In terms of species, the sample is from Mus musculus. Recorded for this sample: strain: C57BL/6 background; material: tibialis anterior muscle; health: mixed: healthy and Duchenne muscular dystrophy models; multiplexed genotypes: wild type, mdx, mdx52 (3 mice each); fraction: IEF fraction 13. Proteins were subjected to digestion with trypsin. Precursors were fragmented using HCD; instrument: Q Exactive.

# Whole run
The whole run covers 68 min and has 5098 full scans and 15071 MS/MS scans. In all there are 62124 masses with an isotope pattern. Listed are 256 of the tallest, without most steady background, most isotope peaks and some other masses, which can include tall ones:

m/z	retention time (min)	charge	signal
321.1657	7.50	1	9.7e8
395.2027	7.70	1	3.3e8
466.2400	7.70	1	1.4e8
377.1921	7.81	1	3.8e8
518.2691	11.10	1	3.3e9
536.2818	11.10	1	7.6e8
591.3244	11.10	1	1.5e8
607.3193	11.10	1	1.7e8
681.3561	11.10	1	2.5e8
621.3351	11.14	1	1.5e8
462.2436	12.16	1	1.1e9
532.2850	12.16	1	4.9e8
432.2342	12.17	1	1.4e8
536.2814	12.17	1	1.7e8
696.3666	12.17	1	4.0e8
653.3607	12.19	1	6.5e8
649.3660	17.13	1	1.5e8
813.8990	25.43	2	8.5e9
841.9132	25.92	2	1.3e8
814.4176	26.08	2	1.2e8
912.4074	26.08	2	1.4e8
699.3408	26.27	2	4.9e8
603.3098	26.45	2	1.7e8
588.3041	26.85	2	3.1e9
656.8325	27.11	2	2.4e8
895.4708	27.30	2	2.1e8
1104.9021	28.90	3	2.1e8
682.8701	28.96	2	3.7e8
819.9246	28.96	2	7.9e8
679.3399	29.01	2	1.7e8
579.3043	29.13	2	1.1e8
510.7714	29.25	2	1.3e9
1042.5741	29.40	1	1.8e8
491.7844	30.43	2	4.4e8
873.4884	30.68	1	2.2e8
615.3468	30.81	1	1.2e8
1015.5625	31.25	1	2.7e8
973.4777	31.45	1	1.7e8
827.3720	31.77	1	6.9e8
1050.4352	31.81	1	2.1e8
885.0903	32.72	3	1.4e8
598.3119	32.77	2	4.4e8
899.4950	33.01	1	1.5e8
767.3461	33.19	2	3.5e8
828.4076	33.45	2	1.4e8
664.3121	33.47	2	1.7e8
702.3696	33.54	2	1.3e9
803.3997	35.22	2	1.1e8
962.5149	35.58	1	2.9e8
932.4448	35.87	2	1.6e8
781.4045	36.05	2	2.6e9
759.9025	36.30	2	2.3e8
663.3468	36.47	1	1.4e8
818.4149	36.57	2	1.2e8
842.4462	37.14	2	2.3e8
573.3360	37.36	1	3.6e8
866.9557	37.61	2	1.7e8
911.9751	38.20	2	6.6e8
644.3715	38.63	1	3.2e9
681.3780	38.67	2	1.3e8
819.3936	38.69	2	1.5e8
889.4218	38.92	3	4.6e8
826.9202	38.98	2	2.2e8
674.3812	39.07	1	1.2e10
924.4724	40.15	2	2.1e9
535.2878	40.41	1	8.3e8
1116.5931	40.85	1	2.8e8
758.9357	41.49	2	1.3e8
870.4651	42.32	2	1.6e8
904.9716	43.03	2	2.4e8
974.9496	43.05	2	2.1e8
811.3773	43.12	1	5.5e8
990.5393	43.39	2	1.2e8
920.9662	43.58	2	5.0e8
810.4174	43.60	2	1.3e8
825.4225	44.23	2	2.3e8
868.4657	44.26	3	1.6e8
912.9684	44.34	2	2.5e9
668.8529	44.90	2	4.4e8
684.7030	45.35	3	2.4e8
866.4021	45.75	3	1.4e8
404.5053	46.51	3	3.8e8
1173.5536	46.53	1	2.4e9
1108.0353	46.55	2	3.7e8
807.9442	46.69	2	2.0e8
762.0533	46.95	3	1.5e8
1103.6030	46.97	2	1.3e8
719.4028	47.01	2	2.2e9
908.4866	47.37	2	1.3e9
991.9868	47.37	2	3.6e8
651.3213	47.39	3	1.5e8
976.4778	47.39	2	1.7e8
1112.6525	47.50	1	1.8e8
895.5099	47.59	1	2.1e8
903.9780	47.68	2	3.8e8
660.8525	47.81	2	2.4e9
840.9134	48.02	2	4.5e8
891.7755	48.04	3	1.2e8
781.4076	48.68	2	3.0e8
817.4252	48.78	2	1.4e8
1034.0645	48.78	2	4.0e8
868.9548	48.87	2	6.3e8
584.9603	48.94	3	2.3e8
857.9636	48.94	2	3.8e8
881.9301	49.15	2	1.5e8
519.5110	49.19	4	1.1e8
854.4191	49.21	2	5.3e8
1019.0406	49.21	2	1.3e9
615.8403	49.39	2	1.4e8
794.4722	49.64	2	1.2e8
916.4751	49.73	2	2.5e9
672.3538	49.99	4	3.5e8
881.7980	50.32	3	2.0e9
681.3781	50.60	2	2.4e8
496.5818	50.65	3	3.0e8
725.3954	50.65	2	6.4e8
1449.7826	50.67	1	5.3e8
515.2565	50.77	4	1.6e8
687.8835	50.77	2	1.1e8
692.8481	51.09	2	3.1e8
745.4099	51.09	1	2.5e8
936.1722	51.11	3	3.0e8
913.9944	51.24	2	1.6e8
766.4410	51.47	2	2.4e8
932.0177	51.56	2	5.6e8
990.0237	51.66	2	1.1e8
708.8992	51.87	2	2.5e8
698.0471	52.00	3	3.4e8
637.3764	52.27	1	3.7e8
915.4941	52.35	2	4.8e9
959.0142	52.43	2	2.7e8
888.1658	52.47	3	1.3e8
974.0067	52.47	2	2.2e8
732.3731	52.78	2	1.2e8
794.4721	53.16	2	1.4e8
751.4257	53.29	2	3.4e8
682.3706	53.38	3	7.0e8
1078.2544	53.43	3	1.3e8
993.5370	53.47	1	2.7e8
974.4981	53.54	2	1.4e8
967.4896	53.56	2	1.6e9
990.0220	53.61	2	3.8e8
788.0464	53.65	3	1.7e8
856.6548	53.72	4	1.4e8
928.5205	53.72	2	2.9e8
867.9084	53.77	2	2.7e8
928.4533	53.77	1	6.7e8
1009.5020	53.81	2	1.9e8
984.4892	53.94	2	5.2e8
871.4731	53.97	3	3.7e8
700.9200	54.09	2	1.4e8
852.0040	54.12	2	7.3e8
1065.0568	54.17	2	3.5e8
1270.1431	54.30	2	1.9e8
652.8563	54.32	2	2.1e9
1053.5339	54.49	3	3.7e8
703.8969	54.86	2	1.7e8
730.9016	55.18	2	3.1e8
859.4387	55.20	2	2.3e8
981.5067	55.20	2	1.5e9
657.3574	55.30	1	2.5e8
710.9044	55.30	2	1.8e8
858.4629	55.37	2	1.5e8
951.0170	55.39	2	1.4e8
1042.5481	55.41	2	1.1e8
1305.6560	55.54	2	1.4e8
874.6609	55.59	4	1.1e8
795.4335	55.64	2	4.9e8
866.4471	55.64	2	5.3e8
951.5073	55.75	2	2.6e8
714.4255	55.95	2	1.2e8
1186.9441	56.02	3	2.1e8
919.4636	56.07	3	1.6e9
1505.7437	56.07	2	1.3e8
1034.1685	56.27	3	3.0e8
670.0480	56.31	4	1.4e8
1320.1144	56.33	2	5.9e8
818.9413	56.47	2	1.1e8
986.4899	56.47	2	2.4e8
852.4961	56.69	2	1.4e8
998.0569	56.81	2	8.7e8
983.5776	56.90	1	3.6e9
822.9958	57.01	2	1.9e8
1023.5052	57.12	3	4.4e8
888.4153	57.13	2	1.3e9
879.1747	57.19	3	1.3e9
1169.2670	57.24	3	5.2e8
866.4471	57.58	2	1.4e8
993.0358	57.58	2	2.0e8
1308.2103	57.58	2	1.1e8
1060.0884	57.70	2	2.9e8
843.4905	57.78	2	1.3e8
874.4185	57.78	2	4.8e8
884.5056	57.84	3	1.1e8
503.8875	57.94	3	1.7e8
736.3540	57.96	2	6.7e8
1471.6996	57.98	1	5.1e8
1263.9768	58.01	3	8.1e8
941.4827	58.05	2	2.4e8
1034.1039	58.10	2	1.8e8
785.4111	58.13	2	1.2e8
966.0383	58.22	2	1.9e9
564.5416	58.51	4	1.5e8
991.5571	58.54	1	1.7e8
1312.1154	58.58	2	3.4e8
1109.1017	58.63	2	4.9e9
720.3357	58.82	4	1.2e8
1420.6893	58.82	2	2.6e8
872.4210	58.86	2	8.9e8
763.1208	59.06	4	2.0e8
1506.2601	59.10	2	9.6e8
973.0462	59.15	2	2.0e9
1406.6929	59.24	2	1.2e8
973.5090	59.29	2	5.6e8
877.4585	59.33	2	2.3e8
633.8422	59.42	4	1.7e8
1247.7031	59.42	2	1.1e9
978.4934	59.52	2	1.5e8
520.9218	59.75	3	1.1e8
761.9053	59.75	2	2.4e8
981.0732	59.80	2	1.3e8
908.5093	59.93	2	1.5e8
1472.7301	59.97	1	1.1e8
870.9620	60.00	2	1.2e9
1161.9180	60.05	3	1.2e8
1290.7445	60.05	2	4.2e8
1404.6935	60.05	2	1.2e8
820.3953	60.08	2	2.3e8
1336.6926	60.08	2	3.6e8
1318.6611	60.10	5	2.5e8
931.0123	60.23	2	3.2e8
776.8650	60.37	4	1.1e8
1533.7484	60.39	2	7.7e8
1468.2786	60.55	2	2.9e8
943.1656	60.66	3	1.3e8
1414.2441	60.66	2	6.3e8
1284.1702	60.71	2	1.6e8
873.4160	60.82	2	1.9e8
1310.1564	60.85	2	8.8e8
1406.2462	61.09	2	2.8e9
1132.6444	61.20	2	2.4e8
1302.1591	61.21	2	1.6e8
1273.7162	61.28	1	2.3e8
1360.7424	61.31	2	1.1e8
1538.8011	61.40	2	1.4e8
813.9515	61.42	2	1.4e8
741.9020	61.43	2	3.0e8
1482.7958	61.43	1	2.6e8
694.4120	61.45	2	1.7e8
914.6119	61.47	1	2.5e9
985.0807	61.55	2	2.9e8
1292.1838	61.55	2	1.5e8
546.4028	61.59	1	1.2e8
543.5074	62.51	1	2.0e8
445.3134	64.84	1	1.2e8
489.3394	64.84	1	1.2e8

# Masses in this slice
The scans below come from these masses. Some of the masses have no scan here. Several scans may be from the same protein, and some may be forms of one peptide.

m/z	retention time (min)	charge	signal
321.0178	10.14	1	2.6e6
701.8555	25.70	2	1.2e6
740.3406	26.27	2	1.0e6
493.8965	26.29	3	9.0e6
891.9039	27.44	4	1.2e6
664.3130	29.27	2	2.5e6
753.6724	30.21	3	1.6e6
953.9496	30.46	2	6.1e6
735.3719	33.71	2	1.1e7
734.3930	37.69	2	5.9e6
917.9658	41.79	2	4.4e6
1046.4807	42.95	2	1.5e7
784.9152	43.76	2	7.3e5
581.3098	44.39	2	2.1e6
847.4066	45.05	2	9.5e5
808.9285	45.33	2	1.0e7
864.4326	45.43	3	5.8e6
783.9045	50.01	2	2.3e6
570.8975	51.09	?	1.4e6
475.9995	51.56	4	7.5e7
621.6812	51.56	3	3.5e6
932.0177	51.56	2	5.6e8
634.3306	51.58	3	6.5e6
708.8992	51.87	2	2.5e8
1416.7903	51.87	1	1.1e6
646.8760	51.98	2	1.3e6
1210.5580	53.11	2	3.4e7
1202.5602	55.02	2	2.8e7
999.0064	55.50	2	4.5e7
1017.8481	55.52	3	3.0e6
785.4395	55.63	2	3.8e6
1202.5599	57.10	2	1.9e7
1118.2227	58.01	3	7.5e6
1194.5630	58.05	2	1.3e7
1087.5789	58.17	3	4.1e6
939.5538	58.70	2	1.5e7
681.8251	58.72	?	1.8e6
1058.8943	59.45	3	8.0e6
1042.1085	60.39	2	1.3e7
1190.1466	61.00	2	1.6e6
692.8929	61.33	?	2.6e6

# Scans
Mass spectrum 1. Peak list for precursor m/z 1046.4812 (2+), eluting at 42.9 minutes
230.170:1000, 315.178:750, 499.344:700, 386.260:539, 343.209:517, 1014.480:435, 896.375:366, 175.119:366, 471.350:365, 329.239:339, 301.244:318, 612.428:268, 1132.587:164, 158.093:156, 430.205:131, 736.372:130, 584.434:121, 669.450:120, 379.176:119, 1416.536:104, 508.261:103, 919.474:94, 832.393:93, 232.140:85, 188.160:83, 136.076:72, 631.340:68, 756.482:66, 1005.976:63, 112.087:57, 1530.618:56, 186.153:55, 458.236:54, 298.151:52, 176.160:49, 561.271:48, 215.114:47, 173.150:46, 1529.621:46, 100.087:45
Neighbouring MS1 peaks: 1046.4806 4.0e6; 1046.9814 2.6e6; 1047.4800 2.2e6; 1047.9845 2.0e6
Fragment ions: immonium R-NH3 at 112.087, immonium Y at 136.076, y1-NH3 at 158.093, y1 at 175.119, y2-NH3 at 215.114, cleaved tag at 230.170, y2 at 232.140, a1 at 301.244, y3-CH4SO at 315.178, b1 at 329.239, y3 at 379.176, b2 at 386.260, y4-CH4SO at 430.205, a3 at 471.350, b3 at 499.344, a4 at 584.434, b4 at 612.428, b5 at 669.450, b6 at 756.482, y8-CH4SO at 896.375, parent-CH4SO++ at 1014.480, b9 at 1132.587, y13-CH4SO at 1416.536, y14-CH4SO at 1529.621, y14-CH4SO isotope at 1530.618
Peptide call: [TMT6plex]-VGLIGSC[Carbamidomethyl]TN[Deamidated]SSYEDM[Oxidation]GR (95%)

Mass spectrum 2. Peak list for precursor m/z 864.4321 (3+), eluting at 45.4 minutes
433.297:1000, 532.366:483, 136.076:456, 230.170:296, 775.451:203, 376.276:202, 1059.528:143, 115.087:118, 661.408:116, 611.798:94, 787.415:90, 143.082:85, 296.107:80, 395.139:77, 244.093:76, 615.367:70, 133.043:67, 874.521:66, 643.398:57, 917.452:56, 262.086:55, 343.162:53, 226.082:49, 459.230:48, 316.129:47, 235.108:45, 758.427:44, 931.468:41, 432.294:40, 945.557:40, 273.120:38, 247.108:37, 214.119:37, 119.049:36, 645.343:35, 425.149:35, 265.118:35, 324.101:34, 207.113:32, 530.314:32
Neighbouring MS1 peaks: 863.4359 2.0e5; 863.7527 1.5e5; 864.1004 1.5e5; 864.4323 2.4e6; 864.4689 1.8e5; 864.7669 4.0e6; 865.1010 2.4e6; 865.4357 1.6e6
Fragment ions: no ion series assigned
Peptide call: no reliable match

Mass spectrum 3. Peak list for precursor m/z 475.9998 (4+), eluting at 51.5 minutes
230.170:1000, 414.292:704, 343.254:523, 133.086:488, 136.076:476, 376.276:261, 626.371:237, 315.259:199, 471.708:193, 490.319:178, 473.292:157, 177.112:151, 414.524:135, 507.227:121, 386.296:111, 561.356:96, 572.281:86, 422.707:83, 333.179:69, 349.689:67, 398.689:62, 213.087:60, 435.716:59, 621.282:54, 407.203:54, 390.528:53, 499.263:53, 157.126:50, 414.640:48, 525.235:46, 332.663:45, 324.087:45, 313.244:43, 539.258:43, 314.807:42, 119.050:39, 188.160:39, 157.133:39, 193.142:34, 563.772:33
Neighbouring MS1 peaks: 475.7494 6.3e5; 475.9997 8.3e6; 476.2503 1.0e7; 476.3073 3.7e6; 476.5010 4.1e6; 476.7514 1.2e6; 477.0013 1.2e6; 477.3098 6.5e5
Fragment ions: no ion series assigned
Peptide call: no reliable match

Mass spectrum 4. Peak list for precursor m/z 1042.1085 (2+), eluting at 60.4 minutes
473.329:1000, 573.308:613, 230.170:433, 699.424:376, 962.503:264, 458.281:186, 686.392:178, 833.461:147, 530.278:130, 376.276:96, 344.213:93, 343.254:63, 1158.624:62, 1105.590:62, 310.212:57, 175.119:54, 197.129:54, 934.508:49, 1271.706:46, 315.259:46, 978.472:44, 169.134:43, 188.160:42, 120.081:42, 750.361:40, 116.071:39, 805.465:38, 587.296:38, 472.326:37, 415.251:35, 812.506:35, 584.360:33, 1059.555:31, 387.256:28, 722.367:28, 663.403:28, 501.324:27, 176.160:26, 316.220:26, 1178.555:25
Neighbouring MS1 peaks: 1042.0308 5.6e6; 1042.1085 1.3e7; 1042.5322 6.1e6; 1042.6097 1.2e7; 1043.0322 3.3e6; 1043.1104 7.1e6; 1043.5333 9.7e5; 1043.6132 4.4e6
Fragment ions: immonium F at 120.081, int(PV-CO) at 169.134, int(PV) at 197.129, cleaved tag at 230.170, int(PVL) at 310.212, a1 at 315.259, b1 at 343.254, y1 at 376.276, b2 at 458.281, y2 at 473.329, b3 at 573.308, y3-H2O at 584.360, b4 at 686.392, y4 at 699.424, a5 at 805.465, y5 at 812.506, b5 at 833.461, a6 at 934.508, b6 at 962.503, b7 at 1059.555, b8 at 1158.624, b9 at 1271.706
Peptide call: [TMT6plex]-LDDIFEPVLIPEPK[TMT6plex] (99%)

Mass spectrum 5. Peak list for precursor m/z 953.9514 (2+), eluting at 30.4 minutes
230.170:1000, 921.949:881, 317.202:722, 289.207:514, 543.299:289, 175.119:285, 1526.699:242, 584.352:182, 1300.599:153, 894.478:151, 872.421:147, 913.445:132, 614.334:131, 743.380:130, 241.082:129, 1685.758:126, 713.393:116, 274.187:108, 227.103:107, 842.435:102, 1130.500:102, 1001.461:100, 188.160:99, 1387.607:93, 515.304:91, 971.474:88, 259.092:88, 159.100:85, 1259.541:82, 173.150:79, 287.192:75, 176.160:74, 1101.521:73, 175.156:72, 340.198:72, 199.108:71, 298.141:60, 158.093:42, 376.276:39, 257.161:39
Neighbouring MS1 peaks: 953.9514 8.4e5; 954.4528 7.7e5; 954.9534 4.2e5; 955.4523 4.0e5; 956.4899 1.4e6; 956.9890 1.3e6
Fragment ions: y1-NH3 at 158.093, y1 at 175.119, int(PE-CO) at 199.108, int(PE) at 227.103, cleaved tag at 230.170, int(EE-H2O) at 241.082, y2-NH3 at 257.161, int(EE) at 259.092, y2 at 274.187, a1 at 289.207, int(PEA) at 298.141, b1 at 317.202, a3 at 515.304, b3 at 543.299, y5-CH4SO at 584.352, b4 at 614.334, y6-CH4SO at 713.393, b5 at 743.380, y7-CH4SO at 842.435, b6 at 872.421, parent-CH4SO++ at 921.949, y8-CH4SO at 971.474, b7 at 1001.461, b8 at 1130.500, b9 at 1259.541, y11-CH4SO at 1300.599, b10 at 1387.607, y13-CH4SO at 1526.699
Peptide call: [TMT6plex]-SPEAEEEEEQVM[Oxidation]VR (99%)

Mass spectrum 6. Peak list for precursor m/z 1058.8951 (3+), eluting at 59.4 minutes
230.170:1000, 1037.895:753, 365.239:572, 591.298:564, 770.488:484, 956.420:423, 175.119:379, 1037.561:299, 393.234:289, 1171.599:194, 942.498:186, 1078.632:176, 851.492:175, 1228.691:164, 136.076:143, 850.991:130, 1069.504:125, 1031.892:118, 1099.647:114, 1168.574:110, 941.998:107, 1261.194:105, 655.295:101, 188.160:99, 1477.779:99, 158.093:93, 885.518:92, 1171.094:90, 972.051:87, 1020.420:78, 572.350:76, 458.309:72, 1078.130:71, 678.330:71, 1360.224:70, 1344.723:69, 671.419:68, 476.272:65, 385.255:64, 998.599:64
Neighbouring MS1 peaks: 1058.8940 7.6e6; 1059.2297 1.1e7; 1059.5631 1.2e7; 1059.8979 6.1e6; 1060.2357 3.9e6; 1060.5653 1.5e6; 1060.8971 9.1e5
Fragment ions: immonium Y at 136.076, y1-NH3 at 158.093, y1 at 175.119, cleaved tag at 230.170, a1 at 365.239, b1 at 393.234, y4 at 458.309, b2-CH4SO at 476.272, y5 at 572.350, b3-CH4SO at 591.298, b3 at 655.295, y6 at 671.419, b4-CH4SO at 678.330, y7 at 770.488, y13++ at 850.991, y13++ isotope at 851.492, y8 at 885.518, b6-CH4SO at 956.420, y15++ at 972.051, y9 at 998.599, b6 at 1020.420, parent-CH4SO+++ at 1037.561, parent-CH4SO+++ isotope at 1037.895, b7-CH4SO at 1069.504, y17++ at 1078.130, y17++ isotope at 1078.632, y10 at 1099.647, b8-CH4SO at 1168.574, y11 at 1228.691
Peptide call: [TMT6plex]-YM[Oxidation]DSYDIVLEK[TMT6plex]DETLDVVNGLLR (99%)

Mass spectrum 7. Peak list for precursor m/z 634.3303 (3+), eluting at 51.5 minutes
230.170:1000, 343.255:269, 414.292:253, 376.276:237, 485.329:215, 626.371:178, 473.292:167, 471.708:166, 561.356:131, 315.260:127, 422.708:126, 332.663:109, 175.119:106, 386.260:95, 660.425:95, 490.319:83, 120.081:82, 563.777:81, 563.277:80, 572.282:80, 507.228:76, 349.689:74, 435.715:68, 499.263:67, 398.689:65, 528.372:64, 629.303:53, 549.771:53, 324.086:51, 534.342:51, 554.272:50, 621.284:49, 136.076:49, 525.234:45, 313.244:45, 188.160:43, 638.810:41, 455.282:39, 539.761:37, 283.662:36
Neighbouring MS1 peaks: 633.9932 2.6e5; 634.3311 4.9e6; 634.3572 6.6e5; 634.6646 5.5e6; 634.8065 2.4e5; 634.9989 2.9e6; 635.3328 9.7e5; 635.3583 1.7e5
Fragment ions: immonium Y at 136.076, cleaved tag at 230.170, a1 at 315.260, b1 at 343.255, y1 at 376.276, b2 at 414.292, y2-NH3 at 473.292, y2 at 490.319, y3 at 561.356, b4 at 626.371, y9-H2O++ at 629.303, y4 at 660.425
Peptide call: [TMT6plex]-LAPDYDALDVANK[TMT6plex] and a calcium ion in place of two protons (+37.947 Da), position not fixed by the fragments (90%)

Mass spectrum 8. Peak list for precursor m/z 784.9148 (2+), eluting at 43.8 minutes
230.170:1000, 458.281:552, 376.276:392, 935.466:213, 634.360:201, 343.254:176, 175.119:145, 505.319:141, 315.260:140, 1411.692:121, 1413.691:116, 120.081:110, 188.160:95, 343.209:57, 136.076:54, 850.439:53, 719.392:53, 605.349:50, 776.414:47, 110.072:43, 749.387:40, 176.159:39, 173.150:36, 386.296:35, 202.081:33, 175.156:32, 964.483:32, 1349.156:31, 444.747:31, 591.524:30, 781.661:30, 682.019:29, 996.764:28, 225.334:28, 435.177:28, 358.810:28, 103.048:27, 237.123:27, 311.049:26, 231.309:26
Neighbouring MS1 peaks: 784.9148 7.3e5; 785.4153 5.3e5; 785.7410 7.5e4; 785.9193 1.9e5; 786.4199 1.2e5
Fragment ions: immonium F at 120.081, cleaved tag at 230.170, a1 at 315.260, b1 at 343.254, y1 at 376.276, b2 at 458.281, y2 at 505.319, b3 at 605.349, y3 at 634.360, b4 at 719.392, y4 at 749.387, y5 at 850.439, b6 at 935.466, y6 at 964.483
Peptide call: [TMT6plex]-LDFNTDEEK[TMT6plex] (99%)

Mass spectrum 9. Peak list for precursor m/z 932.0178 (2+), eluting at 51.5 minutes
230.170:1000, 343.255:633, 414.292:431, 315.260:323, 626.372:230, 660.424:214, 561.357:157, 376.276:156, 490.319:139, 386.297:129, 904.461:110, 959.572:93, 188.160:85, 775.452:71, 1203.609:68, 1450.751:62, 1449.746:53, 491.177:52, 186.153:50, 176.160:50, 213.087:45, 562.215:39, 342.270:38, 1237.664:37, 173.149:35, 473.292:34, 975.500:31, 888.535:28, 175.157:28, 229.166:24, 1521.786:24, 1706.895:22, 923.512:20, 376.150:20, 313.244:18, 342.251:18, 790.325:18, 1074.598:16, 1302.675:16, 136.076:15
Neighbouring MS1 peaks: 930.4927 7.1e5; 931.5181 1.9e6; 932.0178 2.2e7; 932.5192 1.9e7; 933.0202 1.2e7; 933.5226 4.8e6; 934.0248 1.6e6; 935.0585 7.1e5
Compared with scan 7, the neutral mass is about 37.95 Da lighter. Shared peaks include that scan's b1, b2, b4, y1, y2, y3 and y4.
Fragment ions: immonium Y at 136.076, int(PD) at 213.087, cleaved tag at 230.170, a1 at 315.260, b1 at 343.255, int(PDY) at 376.150, y1 at 376.276, a2 at 386.297, b2 at 414.292, y2-NH3 at 473.292, y2 at 490.319, int(PDYD) at 491.177, y3 at 561.357, int(PDYDA) at 562.215, b4 at 626.372, y4 at 660.424, y5 at 775.452, y6 at 888.535, b6 at 904.461, parent-NH3++ at 923.512, y7 at 959.572, b7 at 975.500, y8 at 1074.598, b9 at 1203.609, y9 at 1237.664, b10 at 1302.675, y11 at 1449.746, y11 isotope at 1450.751
Peptide call: [TMT6plex]-LAPDYDALDVANK[TMT6plex] (99%)

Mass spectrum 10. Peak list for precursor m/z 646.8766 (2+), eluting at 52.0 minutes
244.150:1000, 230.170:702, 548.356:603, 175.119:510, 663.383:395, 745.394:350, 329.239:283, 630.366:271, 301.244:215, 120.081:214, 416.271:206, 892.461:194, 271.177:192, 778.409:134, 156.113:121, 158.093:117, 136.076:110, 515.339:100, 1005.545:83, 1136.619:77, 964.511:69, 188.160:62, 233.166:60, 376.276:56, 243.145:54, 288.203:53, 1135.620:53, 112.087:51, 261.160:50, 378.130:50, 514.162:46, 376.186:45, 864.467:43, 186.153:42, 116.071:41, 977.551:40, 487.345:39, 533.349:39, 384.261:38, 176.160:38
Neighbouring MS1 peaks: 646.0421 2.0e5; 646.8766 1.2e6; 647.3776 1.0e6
Fragment ions: immonium R-NH3 at 112.087, immonium F at 120.081, y1-NH3 at 158.093, y1 at 175.119, cleaved tag at 230.170, int(FI-CO) at 233.166, int(FI) at 261.160, y2-NH3 at 271.177, y2 at 288.203, a1 at 301.244, b1 at 329.239, int(DFI) at 376.186, int(N[Deamidated]DF) at 378.130, y3-NH3 at 384.261, b2 at 416.271, a3 at 487.345, b3 at 515.339, y4 at 548.356, b4 at 630.366, y5 at 663.383, b5 at 745.394, y6 at 778.409, a6 at 864.467, b6 at 892.461, y8 at 964.511, a7 at 977.551, b7 at 1005.545
Peptide call: [TMT6plex]-VSVN[Deamidated]DFIIR (99%)

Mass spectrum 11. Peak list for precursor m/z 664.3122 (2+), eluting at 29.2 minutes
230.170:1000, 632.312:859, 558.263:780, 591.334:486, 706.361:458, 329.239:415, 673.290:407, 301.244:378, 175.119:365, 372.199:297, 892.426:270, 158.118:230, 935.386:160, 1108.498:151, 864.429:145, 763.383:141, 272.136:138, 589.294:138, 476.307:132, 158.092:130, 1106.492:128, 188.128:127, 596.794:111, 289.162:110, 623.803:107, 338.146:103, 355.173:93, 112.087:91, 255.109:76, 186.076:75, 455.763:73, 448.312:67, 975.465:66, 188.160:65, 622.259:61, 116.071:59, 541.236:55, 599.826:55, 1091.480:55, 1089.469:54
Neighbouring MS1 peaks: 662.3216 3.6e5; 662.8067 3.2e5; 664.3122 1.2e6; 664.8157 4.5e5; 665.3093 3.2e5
Fragment ions: immonium R-NH3 at 112.087, y1-NH3 at 158.092, y1 at 175.119, cleaved tag at 230.170, y2-NH3 at 272.136, y2 at 289.162, a1 at 301.244, b1 at 329.239, y3-CH4SO at 372.199, a2 at 448.312, b2 at 476.307, y5-CH4SO at 558.263, b3 at 591.334, y5 at 622.259, parent-CH4SO++ at 632.312, y6-CH4SO at 673.290, b4 at 706.361, b5 at 763.383, a6 at 864.429, b6 at 892.426, y8-CH4SO at 935.386, b7-CH4SO at 975.465
Peptide call: [TMT6plex]-VFDDGEM[Oxidation]NR (99%)

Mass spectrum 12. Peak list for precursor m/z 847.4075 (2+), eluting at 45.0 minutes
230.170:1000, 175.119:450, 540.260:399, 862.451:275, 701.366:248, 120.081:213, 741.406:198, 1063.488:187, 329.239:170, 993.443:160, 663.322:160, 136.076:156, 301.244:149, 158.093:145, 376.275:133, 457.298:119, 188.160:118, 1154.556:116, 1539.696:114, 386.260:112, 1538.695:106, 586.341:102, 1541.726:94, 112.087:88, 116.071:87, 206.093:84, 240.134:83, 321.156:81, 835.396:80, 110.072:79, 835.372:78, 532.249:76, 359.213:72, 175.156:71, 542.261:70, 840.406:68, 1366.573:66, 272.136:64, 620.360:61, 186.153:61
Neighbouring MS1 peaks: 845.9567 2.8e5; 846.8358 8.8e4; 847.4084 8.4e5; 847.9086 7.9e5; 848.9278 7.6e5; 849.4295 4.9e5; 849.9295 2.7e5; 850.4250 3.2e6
Fragment ions: immonium R-NH3 at 112.087, immonium Y at 136.076, y1-NH3 at 158.093, y1 at 175.119, cleaved tag at 230.170, a1 at 301.244, y2-NH3 at 321.156, b1 at 329.239, b2 at 386.260, b3 at 457.298, y4 at 540.260, b4 at 586.341, b5 at 701.366, y9 at 993.443, b10 at 1154.556
Peptide call: [TMT6plex]-VGAEDADGID[Dehydrated]MAYR (45%); else [TMT6plex]-VGAEDAD[Dehydrated]GIDMAYR (45%)
These differ only in where the modification sits.

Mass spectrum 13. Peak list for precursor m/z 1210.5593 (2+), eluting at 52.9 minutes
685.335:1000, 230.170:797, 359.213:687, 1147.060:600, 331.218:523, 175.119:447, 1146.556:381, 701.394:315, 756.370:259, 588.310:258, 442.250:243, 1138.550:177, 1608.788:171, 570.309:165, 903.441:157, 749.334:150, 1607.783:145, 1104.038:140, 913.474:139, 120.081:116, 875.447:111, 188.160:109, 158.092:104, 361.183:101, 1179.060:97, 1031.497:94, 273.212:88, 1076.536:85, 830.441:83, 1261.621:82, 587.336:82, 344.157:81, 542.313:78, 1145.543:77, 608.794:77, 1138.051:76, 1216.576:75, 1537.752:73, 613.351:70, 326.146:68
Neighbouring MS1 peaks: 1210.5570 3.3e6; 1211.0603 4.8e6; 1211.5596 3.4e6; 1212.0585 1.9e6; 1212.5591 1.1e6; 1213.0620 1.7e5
Fragment ions: immonium F at 120.081, y1-NH3 at 158.092, y1 at 175.119, cleaved tag at 230.170, a1 at 331.218, y3-NH3 at 344.157, b1 at 359.213, y3 at 361.183, b2-CH4SO at 442.250, b3-CH4SO at 570.309, y6 at 588.310, b4-CH4SO at 685.335, y7 at 701.394, b4 at 749.334, b5-CH4SO at 756.370, y8 at 830.441, b6-CH4SO at 903.441, y9-CH4SO at 913.474, b7-CH4SO at 1031.497, y10-CH4SO at 1076.536, b8-CH4SO at 1145.543, b9-CH4SO at 1216.576, y12-CH4SO at 1261.621, y15-CH4SO at 1607.783, y15-CH4SO isotope at 1608.788
Peptide call: [TMT6plex]-EM[Oxidation]QDAFQNAYM[Oxidation]ELGGLGER (90%)

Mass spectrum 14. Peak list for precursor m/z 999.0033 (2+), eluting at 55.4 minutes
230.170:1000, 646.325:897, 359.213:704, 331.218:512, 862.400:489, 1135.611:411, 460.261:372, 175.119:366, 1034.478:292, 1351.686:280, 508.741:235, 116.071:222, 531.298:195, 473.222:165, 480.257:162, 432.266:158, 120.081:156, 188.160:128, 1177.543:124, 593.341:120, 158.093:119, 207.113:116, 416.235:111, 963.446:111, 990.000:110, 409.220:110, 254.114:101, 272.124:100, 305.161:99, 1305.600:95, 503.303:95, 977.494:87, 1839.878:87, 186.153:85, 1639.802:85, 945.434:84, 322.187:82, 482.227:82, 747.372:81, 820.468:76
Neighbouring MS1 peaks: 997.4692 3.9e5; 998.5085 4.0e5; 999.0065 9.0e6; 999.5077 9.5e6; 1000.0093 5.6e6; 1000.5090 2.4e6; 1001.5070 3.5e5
Fragment ions: immonium F at 120.081, y1-NH3 at 158.093, y1 at 175.119, cleaved tag at 230.170, int(E[Methyl]Q-H2O) at 254.114, int(E[Methyl]Q) at 272.124, y2-NH3 at 305.161, y2 at 322.187, a1 at 331.218, b1 at 359.213, y3 at 409.220, a2 at 432.266, b2 at 460.261, y4 at 480.257, a3 at 503.303, b3 at 531.298, y5 at 593.341, b4 at 646.325, b5 at 747.372, y7 at 820.468, b6 at 862.400, b7-H2O at 945.434, b7 at 963.446, parent-H2O++ at 990.000, b8 at 1034.478, y10 at 1135.611, b9 at 1177.543, b10 at 1305.600, y12 at 1351.686
Peptide call: [TMT6plex]-ETADTDTAE[Methyl]QVIASFR (90%)

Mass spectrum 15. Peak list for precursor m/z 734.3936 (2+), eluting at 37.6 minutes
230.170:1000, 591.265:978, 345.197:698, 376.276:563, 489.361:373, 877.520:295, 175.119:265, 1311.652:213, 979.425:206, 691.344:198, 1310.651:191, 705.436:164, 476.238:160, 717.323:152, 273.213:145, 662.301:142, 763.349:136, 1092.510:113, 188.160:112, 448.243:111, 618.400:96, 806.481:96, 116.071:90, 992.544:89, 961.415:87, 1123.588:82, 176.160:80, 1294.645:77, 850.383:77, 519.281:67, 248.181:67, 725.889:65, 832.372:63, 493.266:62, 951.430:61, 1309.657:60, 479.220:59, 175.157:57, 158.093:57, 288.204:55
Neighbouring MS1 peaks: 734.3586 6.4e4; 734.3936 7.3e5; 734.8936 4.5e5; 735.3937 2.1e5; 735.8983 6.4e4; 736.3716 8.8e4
Fragment ions: cleaved tag at 230.170, b1 at 345.197, y1 at 376.276, a2 at 448.243, b2 at 476.238, y2 at 489.361, b3 at 591.265, y3 at 618.400, b4 at 662.301, y4 at 705.436, b5 at 763.349, y5 at 806.481, b6-H2O at 832.372, b6 at 850.383, y6 at 877.520, a7 at 951.430, b7-H2O at 961.415, b7 at 979.425, y7 at 992.544, b8 at 1092.510, y8 at 1123.588
Peptide call: [TMT6plex]-DMDATSELK[TMT6plex] (99%)

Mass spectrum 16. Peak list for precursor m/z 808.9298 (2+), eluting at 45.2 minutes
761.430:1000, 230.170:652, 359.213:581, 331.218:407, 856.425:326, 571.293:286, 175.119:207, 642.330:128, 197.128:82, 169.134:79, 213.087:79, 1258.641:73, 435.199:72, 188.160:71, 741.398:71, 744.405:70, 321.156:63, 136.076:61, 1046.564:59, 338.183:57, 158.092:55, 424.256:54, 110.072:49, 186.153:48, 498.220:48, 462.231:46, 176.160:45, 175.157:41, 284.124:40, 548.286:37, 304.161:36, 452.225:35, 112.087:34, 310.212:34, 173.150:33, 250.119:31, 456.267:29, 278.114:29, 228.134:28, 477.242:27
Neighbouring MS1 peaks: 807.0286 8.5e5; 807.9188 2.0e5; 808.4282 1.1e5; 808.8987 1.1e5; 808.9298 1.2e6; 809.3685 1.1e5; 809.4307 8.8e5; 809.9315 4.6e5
Fragment ions: immonium R-NH3 at 112.087, immonium Y at 136.076, y1-NH3 at 158.092, int(PV-CO) at 169.134, y1 at 175.119, int(PV) at 197.128, int(PD) at 213.087, int(LN) at 228.134, cleaved tag at 230.170, int(NY-CO) at 250.119, int(NY) at 278.114, int(PDA) at 284.124, int(PVL) at 310.212, y2-NH3 at 321.156, a1 at 331.218, y2 at 338.183, b1 at 359.213, int(PVLN) at 424.256, y3-NH3 at 435.199, y3 at 452.225, b2 at 456.267, int(PDAVD) at 498.220, y4-NH3 at 548.286, b3 at 571.293, b4 at 642.330, b5 at 741.398, y6-NH3 at 744.405, y6 at 761.430, b6 at 856.425, y9 at 1046.564, y11 at 1258.641
Peptide call: [TMT6plex]-EPDAVDPVLNYR (99%)

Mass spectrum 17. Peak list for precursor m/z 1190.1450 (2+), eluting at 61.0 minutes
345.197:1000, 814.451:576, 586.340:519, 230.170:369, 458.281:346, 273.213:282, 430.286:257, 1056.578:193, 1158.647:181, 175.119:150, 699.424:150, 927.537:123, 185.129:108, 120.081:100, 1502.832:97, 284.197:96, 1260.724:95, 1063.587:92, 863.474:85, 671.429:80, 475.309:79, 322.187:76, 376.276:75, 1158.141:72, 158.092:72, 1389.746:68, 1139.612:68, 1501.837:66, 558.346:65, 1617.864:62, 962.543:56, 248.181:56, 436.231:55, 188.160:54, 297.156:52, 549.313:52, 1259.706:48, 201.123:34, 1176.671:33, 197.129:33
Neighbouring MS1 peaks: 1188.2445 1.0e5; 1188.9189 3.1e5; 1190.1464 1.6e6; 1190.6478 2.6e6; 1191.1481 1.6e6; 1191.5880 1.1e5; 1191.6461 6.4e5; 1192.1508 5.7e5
Fragment ions: immonium F at 120.081, y1-NH3 at 158.092, y1 at 175.119, int(TV) at 201.123, cleaved tag at 230.170, y2 at 322.187, b1 at 345.197, a2 at 430.286, y3 at 436.231, b2 at 458.281, y4 at 549.313, a3 at 558.346, b3 at 586.340, a4 at 671.429, b4 at 699.424, b5 at 814.451, y7 at 863.474, b6 at 927.537, y8 at 962.543, b7 at 1056.578, y9 at 1063.587, b8-CH4SO at 1139.612, parent-CH4SO++ at 1158.141, parent-CH4SO++ isotope at 1158.647, y10 at 1176.671, y11-CH4SO at 1259.706, y13-CH4SO at 1501.837, y13-CH4SO isotope at 1502.832
Peptide call: [TMT6plex]-DIQLDLEM[Oxidation]ITVNTVINFR (99%)

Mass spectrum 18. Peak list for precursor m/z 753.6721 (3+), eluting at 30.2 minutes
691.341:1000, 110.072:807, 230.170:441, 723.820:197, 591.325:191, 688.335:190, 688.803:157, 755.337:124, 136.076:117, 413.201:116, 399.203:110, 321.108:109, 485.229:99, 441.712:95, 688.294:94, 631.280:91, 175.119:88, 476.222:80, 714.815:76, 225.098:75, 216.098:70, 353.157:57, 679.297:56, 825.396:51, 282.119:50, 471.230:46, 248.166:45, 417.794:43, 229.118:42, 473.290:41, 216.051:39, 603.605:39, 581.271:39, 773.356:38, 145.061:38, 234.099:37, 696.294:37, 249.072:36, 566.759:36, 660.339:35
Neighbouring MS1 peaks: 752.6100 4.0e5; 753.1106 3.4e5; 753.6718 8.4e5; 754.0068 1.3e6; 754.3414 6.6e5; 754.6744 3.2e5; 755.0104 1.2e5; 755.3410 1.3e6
Fragment ions: immonium H at 110.072, immonium Y at 136.076, int(GS) at 145.061, int(SGA) at 216.098, int(HS) at 225.098, int(LD) at 229.118, cleaved tag at 230.170, y2 at 249.072, int(HGS) at 282.119, int(HSGA) at 353.157, b4++ at 413.201, b5++ at 441.712, b6-H2O++ at 476.222, b6++ at 485.229, b7++ at 566.759, b8++ at 631.280, a3 at 660.339, b9-H2O++ at 679.297, b3 at 688.335, y7-H2O at 696.294, b10-H2O++ at 714.815, b10++ at 723.820, b11++ at 773.356, b4 at 825.396
Peptide call: [TMT6plex]-DDK[Succinyl]HGSYENAVHSGALDD (80%)

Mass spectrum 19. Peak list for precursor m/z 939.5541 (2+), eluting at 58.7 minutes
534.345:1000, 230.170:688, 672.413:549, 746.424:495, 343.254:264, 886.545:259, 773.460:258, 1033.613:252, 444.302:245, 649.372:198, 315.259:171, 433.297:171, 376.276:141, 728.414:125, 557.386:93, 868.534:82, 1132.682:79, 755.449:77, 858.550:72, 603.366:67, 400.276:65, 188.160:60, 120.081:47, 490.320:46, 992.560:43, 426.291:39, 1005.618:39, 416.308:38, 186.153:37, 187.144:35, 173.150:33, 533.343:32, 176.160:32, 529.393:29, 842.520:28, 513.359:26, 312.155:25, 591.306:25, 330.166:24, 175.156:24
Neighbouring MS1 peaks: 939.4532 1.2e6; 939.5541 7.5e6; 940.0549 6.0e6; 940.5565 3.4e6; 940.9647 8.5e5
Fragment ions: immonium F at 120.081, cleaved tag at 230.170, int(VPN[Deamidated]) at 312.155, a1 at 315.259, int(TLD) at 330.166, b1 at 343.254, y1 at 376.276, a2 at 416.308, b2-H2O at 426.291, y2 at 433.297, b2 at 444.302, a3 at 529.393, y3 at 534.345, b3 at 557.386, y4 at 649.372, b4 at 672.413, y5-H2O at 728.414, y5 at 746.424, b5-H2O at 755.449, b5 at 773.460, a6 at 858.550, b6-H2O at 868.534, b6 at 886.545, y7 at 992.560, a7 at 1005.618, b7 at 1033.613, b8 at 1132.682
Peptide call: [TMT6plex]-LTLDTIFVPN[Deamidated]TGK[TMT6plex] (99%)

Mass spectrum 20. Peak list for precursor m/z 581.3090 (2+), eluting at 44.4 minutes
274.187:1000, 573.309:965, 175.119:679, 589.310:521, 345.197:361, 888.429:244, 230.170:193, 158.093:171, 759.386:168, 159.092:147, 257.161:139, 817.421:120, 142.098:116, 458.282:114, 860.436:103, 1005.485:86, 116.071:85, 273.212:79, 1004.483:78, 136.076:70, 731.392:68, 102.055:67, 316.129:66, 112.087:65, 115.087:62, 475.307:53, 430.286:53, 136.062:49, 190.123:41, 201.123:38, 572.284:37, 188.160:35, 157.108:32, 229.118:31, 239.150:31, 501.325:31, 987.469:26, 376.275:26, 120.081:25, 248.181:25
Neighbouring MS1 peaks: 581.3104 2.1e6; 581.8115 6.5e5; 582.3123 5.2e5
Fragment ions: immonium E at 102.055, immonium R-NH3 at 112.087, y1-H2O at 157.108, y1-NH3 at 158.093, immonium W at 159.092, y1 at 175.119, int(LD-CO) at 201.123, int(LD) at 229.118, cleaved tag at 230.170, y2-NH3 at 257.161, y2 at 274.187, int(WE) at 316.129, b1 at 345.197, a2 at 430.286, b2 at 458.282, y4-NH3 at 572.284, b3 at 573.309, y4 at 589.310, a4 at 731.392, b4 at 759.386, y6 at 817.421, a5 at 860.436, b5 at 888.429
Peptide call: [TMT6plex]-DLDWEVR (99%)

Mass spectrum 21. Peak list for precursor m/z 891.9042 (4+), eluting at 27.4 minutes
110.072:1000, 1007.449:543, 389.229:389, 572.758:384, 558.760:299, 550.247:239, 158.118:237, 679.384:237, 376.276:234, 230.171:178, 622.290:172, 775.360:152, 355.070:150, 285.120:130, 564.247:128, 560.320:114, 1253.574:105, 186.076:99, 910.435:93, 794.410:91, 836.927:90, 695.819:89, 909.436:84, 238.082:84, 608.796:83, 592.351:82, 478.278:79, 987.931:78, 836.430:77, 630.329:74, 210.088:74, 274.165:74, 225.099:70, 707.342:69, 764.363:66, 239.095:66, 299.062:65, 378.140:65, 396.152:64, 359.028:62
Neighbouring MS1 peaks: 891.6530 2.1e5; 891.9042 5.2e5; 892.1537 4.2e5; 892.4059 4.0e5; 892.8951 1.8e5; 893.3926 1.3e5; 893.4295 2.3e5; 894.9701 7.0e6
Fragment ions: immonium H at 110.072, int(SH) at 225.099, cleaved tag at 230.171, y1 at 376.276, b9-NH3++ at 564.247, b9++ at 572.758, y3 at 592.351, b10++ at 622.290, y4 at 679.384, y10++ at 695.819, b5 at 707.342, b6 at 764.363, y5 at 794.410, y6 at 909.436, y6 isotope at 910.435, b8 at 1007.449, y9 at 1253.574
Peptide call: [TMT6plex]-SESSSGENHVVDEGSQDLSHSEQDDSSEK[TMT6plex] selected as M+1 (90%)

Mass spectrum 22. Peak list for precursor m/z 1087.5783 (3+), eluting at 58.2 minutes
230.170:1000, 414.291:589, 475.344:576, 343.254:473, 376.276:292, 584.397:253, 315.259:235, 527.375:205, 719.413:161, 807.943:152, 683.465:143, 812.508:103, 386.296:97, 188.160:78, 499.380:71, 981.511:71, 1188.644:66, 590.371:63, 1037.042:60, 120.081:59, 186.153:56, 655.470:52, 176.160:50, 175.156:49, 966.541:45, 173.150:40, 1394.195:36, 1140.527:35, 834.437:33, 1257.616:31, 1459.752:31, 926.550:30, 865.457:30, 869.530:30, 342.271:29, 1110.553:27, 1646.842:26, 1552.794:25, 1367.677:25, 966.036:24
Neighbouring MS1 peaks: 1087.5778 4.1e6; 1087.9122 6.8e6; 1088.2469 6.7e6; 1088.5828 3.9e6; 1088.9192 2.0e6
Fragment ions: immonium F at 120.081, cleaved tag at 230.170, a1 at 315.259, b1 at 343.254, y1 at 376.276, a2 at 386.296, b2 at 414.291, y2 at 475.344, a3 at 499.380, b3 at 527.375, b4 at 584.397, y3 at 590.371, a5 at 655.470, b5 at 683.465, y4 at 719.413, y9++ at 807.943, b6 at 812.508, y5 at 834.437, y10++ at 865.457, b7 at 869.530, b8 at 926.550, y6 at 981.511, y13++ at 1037.042, y7 at 1110.553, b10 at 1188.644, y8 at 1257.616, y20++ at 1367.677, b14 at 1646.842
Peptide call: [TMT6plex]-LAIGVEGGFDLTEDK[TMT6plex]FEFDEDVK[TMT6plex] (99%)

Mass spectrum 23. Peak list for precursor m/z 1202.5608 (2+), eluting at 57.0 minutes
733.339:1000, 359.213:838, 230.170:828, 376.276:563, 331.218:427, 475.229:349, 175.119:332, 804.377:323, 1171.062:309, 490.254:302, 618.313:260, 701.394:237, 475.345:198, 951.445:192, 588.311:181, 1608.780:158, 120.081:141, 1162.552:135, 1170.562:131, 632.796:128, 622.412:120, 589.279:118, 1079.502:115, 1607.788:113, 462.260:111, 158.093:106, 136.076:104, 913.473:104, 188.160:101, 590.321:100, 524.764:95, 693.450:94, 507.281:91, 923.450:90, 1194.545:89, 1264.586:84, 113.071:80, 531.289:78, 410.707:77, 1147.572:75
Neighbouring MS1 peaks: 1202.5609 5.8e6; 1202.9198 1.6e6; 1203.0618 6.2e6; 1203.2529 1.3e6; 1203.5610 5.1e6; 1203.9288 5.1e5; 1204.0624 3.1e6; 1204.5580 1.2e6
Compared with scan 13, this peptide measures about 16.00 Da lighter. Shared peaks include that scan's b1, y1, y6 and y7. Moved by the same mass: scan 13's b4 to 733.339.
Fragment ions: immonium F at 120.081, immonium Y at 136.076, y1-NH3 at 158.093, y1 at 175.119, cleaved tag at 230.170, a1 at 331.218, b1 at 359.213, a2 at 462.260, b2 at 490.254, y5 at 531.289, y6 at 588.311, a3 at 590.321, b3 at 618.313, y7 at 701.394, b4 at 733.339, b5 at 804.377, y9-CH4SO at 913.473, a6 at 923.450, b6 at 951.445, b7 at 1079.502, y11-CH4SO at 1147.572, parent-CH4SO++ at 1170.562, parent-CH4SO++ isotope at 1171.062, y11-NH3 at 1194.545, b9 at 1264.586, y15-CH4SO at 1607.788, y15-CH4SO isotope at 1608.780
Peptide call: [TMT6plex]-EMQDAFQNAYM[Oxidation]ELGGLGER (99%)

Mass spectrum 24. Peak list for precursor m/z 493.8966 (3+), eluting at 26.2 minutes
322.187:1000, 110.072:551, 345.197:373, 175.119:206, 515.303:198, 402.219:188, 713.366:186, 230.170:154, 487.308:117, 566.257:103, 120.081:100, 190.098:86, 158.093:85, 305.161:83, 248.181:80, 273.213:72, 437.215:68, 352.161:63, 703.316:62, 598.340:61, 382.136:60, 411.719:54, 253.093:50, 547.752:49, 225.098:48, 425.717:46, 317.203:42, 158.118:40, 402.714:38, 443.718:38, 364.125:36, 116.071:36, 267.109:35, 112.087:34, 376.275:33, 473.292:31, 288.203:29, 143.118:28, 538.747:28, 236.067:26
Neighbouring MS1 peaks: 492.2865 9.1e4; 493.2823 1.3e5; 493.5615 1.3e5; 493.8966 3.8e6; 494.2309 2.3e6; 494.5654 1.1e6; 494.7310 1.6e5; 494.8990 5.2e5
Fragment ions: immonium H at 110.072, immonium R-NH3 at 112.087, immonium F at 120.081, y1-NH3 at 158.093, y1 at 175.119, int(DH-CO) at 225.098, cleaved tag at 230.170, int(DH) at 253.093, int(HE) at 267.109, y2-NH3 at 305.161, a1 at 317.203, y2 at 322.187, b1 at 345.197, y5++ at 352.161, int(DHE-H2O) at 364.125, int(DHE) at 382.136, b2 at 402.219, y3 at 437.215, a3 at 487.308, b3 at 515.303, y4 at 566.257, b4-CH4SO at 598.340, y5 at 703.316, b5-CH4SO at 713.366
Peptide call: [TMT6plex]-N[Deamidated]GLM[Oxidation]DHEDFR (99%)

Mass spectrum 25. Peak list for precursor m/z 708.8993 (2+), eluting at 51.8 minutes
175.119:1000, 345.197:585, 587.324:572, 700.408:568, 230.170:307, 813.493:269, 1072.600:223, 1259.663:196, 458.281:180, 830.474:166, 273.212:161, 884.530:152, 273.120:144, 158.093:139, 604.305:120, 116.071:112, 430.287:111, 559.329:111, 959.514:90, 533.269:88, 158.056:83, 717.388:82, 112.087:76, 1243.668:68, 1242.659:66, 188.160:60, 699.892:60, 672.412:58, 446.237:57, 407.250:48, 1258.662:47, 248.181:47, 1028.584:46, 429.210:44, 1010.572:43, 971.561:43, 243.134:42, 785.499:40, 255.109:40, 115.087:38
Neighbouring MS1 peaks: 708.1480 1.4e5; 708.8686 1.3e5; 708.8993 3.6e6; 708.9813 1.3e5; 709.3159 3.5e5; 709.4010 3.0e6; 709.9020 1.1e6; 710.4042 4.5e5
Fragment ions: immonium R-NH3 at 112.087, y1-NH3 at 158.093, y1 at 175.119, cleaved tag at 230.170, int(LE) at 243.134, y2-NH3 at 273.120, b1 at 345.197, y4-NH3 at 429.210, a2 at 430.287, y4 at 446.237, b2 at 458.281, y5 at 533.269, a3 at 559.329, b3 at 587.324, y6 at 604.305, a4 at 672.412, parent-H2O++ at 699.892, b4 at 700.408, y7 at 717.388, a5 at 785.499, b5 at 813.493, y8 at 830.474, b6 at 884.530, y9 at 959.514, b7 at 971.561, b8-H2O at 1010.572, b8 at 1028.584, y10 at 1072.600
Peptide call: [TMT6plex]-DLELLASGVDR (99%)

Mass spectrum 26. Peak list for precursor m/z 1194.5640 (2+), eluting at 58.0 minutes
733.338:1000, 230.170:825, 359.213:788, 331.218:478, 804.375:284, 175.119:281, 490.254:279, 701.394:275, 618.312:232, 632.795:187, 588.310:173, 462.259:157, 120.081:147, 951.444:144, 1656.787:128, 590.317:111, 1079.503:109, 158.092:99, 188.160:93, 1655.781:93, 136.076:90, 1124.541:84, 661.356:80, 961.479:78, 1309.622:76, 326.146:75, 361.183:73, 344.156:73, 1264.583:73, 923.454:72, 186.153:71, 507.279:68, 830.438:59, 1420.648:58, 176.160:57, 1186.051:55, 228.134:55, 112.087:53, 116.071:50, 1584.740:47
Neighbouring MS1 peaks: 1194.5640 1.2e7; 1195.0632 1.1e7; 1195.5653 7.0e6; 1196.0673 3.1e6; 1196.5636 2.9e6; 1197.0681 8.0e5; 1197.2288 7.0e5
Relative to scan 23, this peptide measures about 15.99 Da lighter. Recurring here: scan 23's b4, b5, b6, b7, b9, y1, y6 and y7.
Fragment ions: immonium R-NH3 at 112.087, immonium F at 120.081, immonium Y at 136.076, y1-NH3 at 158.092, y1 at 175.119, int(LGG) at 228.134, cleaved tag at 230.170, a1 at 331.218, y3-NH3 at 344.156, b1 at 359.213, y3 at 361.183, a2 at 462.259, b2 at 490.254, y6 at 588.310, a3 at 590.317, b3 at 618.312, y7 at 701.394, b4 at 733.338, b5 at 804.375, y8 at 830.438, a6 at 923.454, b6 at 951.444, y9 at 961.479, b7 at 1079.503, y10 at 1124.541, parent-NH3++ at 1186.051, b9 at 1264.583, y12 at 1309.622, y13-NH3 at 1420.648, y14 at 1584.740, y15 at 1655.781, y15 isotope at 1656.787
Peptide call: [TMT6plex]-EMQDAFQNAYMELGGLGER (99%)

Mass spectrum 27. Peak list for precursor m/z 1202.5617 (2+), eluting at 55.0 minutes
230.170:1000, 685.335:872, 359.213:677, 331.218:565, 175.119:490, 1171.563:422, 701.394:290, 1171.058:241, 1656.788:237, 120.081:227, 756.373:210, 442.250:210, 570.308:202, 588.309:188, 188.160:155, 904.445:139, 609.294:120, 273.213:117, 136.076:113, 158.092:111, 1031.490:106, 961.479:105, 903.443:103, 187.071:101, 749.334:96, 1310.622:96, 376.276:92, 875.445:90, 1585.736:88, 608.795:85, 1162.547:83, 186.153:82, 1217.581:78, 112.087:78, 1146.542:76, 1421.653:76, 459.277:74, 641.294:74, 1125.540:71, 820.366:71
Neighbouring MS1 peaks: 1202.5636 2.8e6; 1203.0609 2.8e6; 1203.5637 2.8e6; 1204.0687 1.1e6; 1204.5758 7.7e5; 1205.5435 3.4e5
The same precursor as scan 23, but 2 min earlier. A modification may sit on another residue here, which would move the fragments between the two sites. Recurring here: scan 23's b1, y1, y6 and y7.
Fragment ions: immonium R-NH3 at 112.087, immonium F at 120.081, immonium Y at 136.076, y1-NH3 at 158.092, y1 at 175.119, cleaved tag at 230.170, a1 at 331.218, b1 at 359.213, b2-CH4SO at 442.250, b3-CH4SO at 570.308, y6 at 588.309, b4-CH4SO at 685.335, y7 at 701.394, b4 at 749.334, b5-CH4SO at 756.373, b5 at 820.366, b6-CH4SO at 903.443, y9 at 961.479
Peptide call: [TMT6plex]-EM[Oxidation]QDAFQNAYMELGGLGER (90%)

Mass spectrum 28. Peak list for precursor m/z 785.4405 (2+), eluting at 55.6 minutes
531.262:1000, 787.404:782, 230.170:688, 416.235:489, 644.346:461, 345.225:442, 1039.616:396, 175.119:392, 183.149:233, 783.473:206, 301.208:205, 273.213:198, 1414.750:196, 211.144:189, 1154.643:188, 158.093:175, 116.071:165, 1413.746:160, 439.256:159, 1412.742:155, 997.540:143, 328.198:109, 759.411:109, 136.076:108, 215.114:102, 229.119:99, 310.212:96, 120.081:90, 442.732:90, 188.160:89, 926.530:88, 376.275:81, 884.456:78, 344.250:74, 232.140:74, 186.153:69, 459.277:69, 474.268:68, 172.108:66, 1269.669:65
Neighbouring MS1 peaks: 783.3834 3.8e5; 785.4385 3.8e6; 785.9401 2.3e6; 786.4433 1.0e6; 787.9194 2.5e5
Fragment ions: y1-NH3 at 158.093, y1 at 175.119, int(PI-CO) at 183.149, int(PI) at 211.144, y2-NH3 at 215.114, int(DL) at 229.119, cleaved tag at 230.170, y2 at 232.140, a1 at 273.213, b1 at 301.208, int(PIV) at 310.212, y3-NH3 at 328.198, y3 at 345.225, b2 at 416.235, int(PIVE) at 439.256, y4 at 474.268, b3 at 531.262, b4 at 644.346, a5 at 759.411, y7 at 783.473, b5 at 787.404, b6 at 884.456, y8 at 926.530, b7 at 997.540, y9 at 1039.616, y10 at 1154.643, y11 at 1269.669
Peptide call: [TMT6plex]-ADDLE[Methyl]PIVELGR (90%)

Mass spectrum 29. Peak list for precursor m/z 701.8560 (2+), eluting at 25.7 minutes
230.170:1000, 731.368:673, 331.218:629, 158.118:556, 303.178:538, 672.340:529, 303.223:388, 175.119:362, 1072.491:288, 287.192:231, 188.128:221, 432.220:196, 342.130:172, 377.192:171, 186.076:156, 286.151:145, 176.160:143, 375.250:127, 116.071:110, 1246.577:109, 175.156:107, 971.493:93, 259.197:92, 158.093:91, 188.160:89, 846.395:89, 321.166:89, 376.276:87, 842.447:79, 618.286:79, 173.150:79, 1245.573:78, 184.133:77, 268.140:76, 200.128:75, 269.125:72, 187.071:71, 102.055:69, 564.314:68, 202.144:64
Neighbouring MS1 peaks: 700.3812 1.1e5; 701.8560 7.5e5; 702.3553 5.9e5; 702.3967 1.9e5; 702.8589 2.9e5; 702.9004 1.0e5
Fragment ions: immonium E at 102.055, y1-NH3 at 158.093, y1 at 175.119, int(GE) at 187.071, cleaved tag at 230.170, y2-NH3 at 286.151, y2 at 303.178, a1 at 303.223, b1 at 331.218, int(PED) at 342.130, y3 at 432.220, y5 at 618.286, b4 at 672.340, y6 at 731.368, b6 at 842.447, y7 at 846.395, b7 at 971.493, y9 at 1072.491
Peptide call: [TMT6plex]-TPEDIGEEQR (99%)

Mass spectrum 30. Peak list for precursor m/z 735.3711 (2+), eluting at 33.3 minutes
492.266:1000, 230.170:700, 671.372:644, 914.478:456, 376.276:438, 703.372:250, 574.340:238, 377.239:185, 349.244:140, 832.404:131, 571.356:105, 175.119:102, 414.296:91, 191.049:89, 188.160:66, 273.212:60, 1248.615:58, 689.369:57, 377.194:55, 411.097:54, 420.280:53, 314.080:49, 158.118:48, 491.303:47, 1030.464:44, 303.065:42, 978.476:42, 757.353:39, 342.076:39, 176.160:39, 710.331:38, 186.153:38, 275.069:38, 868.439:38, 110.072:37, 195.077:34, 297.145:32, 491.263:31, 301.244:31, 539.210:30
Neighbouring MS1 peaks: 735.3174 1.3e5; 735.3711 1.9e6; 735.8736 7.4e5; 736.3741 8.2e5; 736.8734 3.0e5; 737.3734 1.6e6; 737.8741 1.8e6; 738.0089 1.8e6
Fragment ions: cleaved tag at 230.170, a1 at 349.244, y1 at 376.276, b1 at 377.239, y2 at 491.303, b2 at 492.266, y3-CH4SO at 574.340, y4-CH4SO at 689.369, parent-CH4SO++ at 703.372, b5 at 832.404, y6-CH4SO at 914.478, y6 at 978.476, b7-CH4SO at 1030.464
Peptide call: [TMT6plex]-FDPQDM[Oxidation]DK[TMT6plex] (99%)

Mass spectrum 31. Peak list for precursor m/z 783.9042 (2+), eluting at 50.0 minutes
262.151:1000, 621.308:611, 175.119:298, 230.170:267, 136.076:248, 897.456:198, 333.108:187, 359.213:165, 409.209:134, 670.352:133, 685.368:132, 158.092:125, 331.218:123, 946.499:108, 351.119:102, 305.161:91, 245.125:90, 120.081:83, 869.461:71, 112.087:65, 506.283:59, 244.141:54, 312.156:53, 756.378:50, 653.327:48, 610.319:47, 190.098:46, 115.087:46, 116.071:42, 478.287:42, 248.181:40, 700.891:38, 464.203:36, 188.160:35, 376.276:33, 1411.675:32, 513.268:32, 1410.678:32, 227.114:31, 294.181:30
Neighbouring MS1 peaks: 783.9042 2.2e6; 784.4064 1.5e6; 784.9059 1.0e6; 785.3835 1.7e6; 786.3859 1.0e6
Fragment ions: immonium R-NH3 at 112.087, immonium F at 120.081, immonium Y at 136.076, y1-NH3 at 158.092, y1 at 175.119, cleaved tag at 230.170, y2-H2O at 244.141, y2-NH3 at 245.125, y2 at 262.151, int(PPV) at 294.181, int(PVD) at 312.156, a1 at 331.218, b1 at 359.213, int(PPVD) at 409.209, a2 at 478.287, b2 at 506.283, b3 at 621.308, y6-NH3 at 653.327, y6 at 670.352, a5 at 869.461, b5 at 897.456, y8 at 946.499
Peptide call: [TMT6plex]-EFDYLPPVDSR (99%)

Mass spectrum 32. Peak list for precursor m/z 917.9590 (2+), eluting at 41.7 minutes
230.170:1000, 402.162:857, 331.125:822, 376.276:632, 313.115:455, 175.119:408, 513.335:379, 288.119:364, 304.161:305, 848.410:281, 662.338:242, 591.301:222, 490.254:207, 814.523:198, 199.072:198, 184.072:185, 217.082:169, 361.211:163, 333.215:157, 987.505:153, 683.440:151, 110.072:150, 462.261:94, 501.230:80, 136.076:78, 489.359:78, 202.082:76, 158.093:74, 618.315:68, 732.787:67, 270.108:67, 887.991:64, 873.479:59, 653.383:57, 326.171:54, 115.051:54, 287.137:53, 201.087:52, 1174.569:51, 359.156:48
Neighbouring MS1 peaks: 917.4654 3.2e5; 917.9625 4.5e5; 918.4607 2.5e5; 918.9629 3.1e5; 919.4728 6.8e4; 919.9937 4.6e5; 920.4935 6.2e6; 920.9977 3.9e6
Fragment ions: y1-NH3 at 158.093, y1 at 175.119, cleaved tag at 230.170, y2-NH3 at 287.137, y2 at 304.161, int(PID) at 326.171, a1 at 333.215, b1 at 361.211, a2 at 462.261, b2 at 490.254, b3 at 591.301, b4 at 662.338, y7 at 848.410, b7 at 987.505
Peptide call: [TMT6plex]-METAPIDTSNIEER (99%)

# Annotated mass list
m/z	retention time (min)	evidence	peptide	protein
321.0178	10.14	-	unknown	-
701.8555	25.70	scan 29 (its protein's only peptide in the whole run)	[TMT6plex]-TPEDIGEEQR	Phldb2 (rests on one peptide)
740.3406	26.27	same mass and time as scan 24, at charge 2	[TMT6plex]-N[Deamidated]GLM[Oxidation]DHEDFR	Actn2
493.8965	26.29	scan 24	[TMT6plex]-N[Deamidated]GLM[Oxidation]DHEDFR	Actn2
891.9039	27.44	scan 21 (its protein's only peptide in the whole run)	[TMT6plex]-SESSSGENHVVDEGSQDLSHSEQDDSSEK[TMT6plex] selected as M+1	Ston2 (rests on one peptide)
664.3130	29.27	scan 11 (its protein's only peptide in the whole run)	[TMT6plex]-VFDDGEM[Oxidation]NR	Dgka (rests on one peptide)
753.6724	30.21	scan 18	[TMT6plex]-DDK[Succinyl]HGSYENAVHSGALDD (uncertain)	Tcp1, if the peptide is right
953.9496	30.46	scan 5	[TMT6plex]-SPEAEEEEEQVM[Oxidation]VR	Nes
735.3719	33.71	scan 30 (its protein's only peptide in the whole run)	[TMT6plex]-FDPQDM[Oxidation]DK[TMT6plex]	Unc45b (rests on one peptide)
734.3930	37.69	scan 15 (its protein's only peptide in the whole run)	[TMT6plex]-DMDATSELK[TMT6plex]	Mmgt1 (rests on one peptide)
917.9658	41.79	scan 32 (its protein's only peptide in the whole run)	[TMT6plex]-METAPIDTSNIEER	Exosc9 (rests on one peptide)
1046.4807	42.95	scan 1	[TMT6plex]-VGLIGSC[Carbamidomethyl]TN[Deamidated]SSYEDM[Oxidation]GR	Aco2
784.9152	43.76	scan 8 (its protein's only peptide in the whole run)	[TMT6plex]-LDFNTDEEK[TMT6plex]	Mtrex (rests on one peptide)
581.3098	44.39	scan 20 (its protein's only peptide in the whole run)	[TMT6plex]-DLDWEVR	Brat1 (rests on one peptide)
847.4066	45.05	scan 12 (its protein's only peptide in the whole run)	[TMT6plex]-VGAEDADGID[Dehydrated]MAYR (site uncertain)	Aars1 (rests on one peptide)
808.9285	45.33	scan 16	[TMT6plex]-EPDAVDPVLNYR	Mdga1
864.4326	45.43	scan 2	unknown	-
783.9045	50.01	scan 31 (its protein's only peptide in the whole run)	[TMT6plex]-EFDYLPPVDSR	Usp24 (rests on one peptide)
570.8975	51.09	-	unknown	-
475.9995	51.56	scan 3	unknown	-
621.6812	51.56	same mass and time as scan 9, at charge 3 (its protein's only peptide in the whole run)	[TMT6plex]-LAPDYDALDVANK[TMT6plex]	Rpl23a (rests on one peptide)
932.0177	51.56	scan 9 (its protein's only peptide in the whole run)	[TMT6plex]-LAPDYDALDVANK[TMT6plex]	Rpl23a (rests on one peptide)
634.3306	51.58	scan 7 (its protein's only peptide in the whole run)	[TMT6plex]-LAPDYDALDVANK[TMT6plex], carrying a calcium ion in place of two protons (+37.947 Da) at an undetermined site	Rpl23a (rests on one peptide)
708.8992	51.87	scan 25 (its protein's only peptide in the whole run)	[TMT6plex]-DLELLASGVDR	C3 (rests on one peptide)
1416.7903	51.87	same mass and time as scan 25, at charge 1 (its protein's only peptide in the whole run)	[TMT6plex]-DLELLASGVDR	C3 (rests on one peptide)
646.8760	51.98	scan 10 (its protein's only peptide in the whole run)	[TMT6plex]-VSVN[Deamidated]DFIIR	Pdhx (rests on one peptide)
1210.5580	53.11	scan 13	[TMT6plex]-EM[Oxidation]QDAFQNAYM[Oxidation]ELGGLGER	Atp1a2
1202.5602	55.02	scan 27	[TMT6plex]-EM[Oxidation]QDAFQNAYMELGGLGER	Atp1a2
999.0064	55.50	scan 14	[TMT6plex]-ETADTDTAE[Methyl]QVIASFR	Actn2
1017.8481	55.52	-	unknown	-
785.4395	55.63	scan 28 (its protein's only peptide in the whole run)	[TMT6plex]-ADDLE[Methyl]PIVELGR	Map2k6 (rests on one peptide)
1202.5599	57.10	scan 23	[TMT6plex]-EMQDAFQNAYM[Oxidation]ELGGLGER	Atp1a2
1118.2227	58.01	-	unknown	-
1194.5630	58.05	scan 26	[TMT6plex]-EMQDAFQNAYMELGGLGER	Atp1a2
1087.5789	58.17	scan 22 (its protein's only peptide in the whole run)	[TMT6plex]-LAIGVEGGFDLTEDK[TMT6plex]FEFDEDVK[TMT6plex]	Usp5 (rests on one peptide)
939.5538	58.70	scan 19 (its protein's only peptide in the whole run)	[TMT6plex]-LTLDTIFVPN[Deamidated]TGK[TMT6plex]	Vdac3 (rests on one peptide)
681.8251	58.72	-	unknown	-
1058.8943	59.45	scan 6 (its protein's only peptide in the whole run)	[TMT6plex]-YM[Oxidation]DSYDIVLEK[TMT6plex]DETLDVVNGLLR	Nt5c3b (rests on one peptide)
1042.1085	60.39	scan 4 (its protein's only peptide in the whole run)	[TMT6plex]-LDDIFEPVLIPEPK[TMT6plex]	Ckap5 (rests on one peptide)
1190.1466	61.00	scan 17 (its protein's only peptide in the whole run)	[TMT6plex]-DIQLDLEM[Oxidation]ITVNTVINFR	Fbln5 (rests on one peptide)
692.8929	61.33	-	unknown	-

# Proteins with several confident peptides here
- Scans 14 and 24: 2 peptides of Alpha-actinin-2 (Actn2, Q9JI91). These scans cover residues 770-779 and 821-836 of its 894 residues.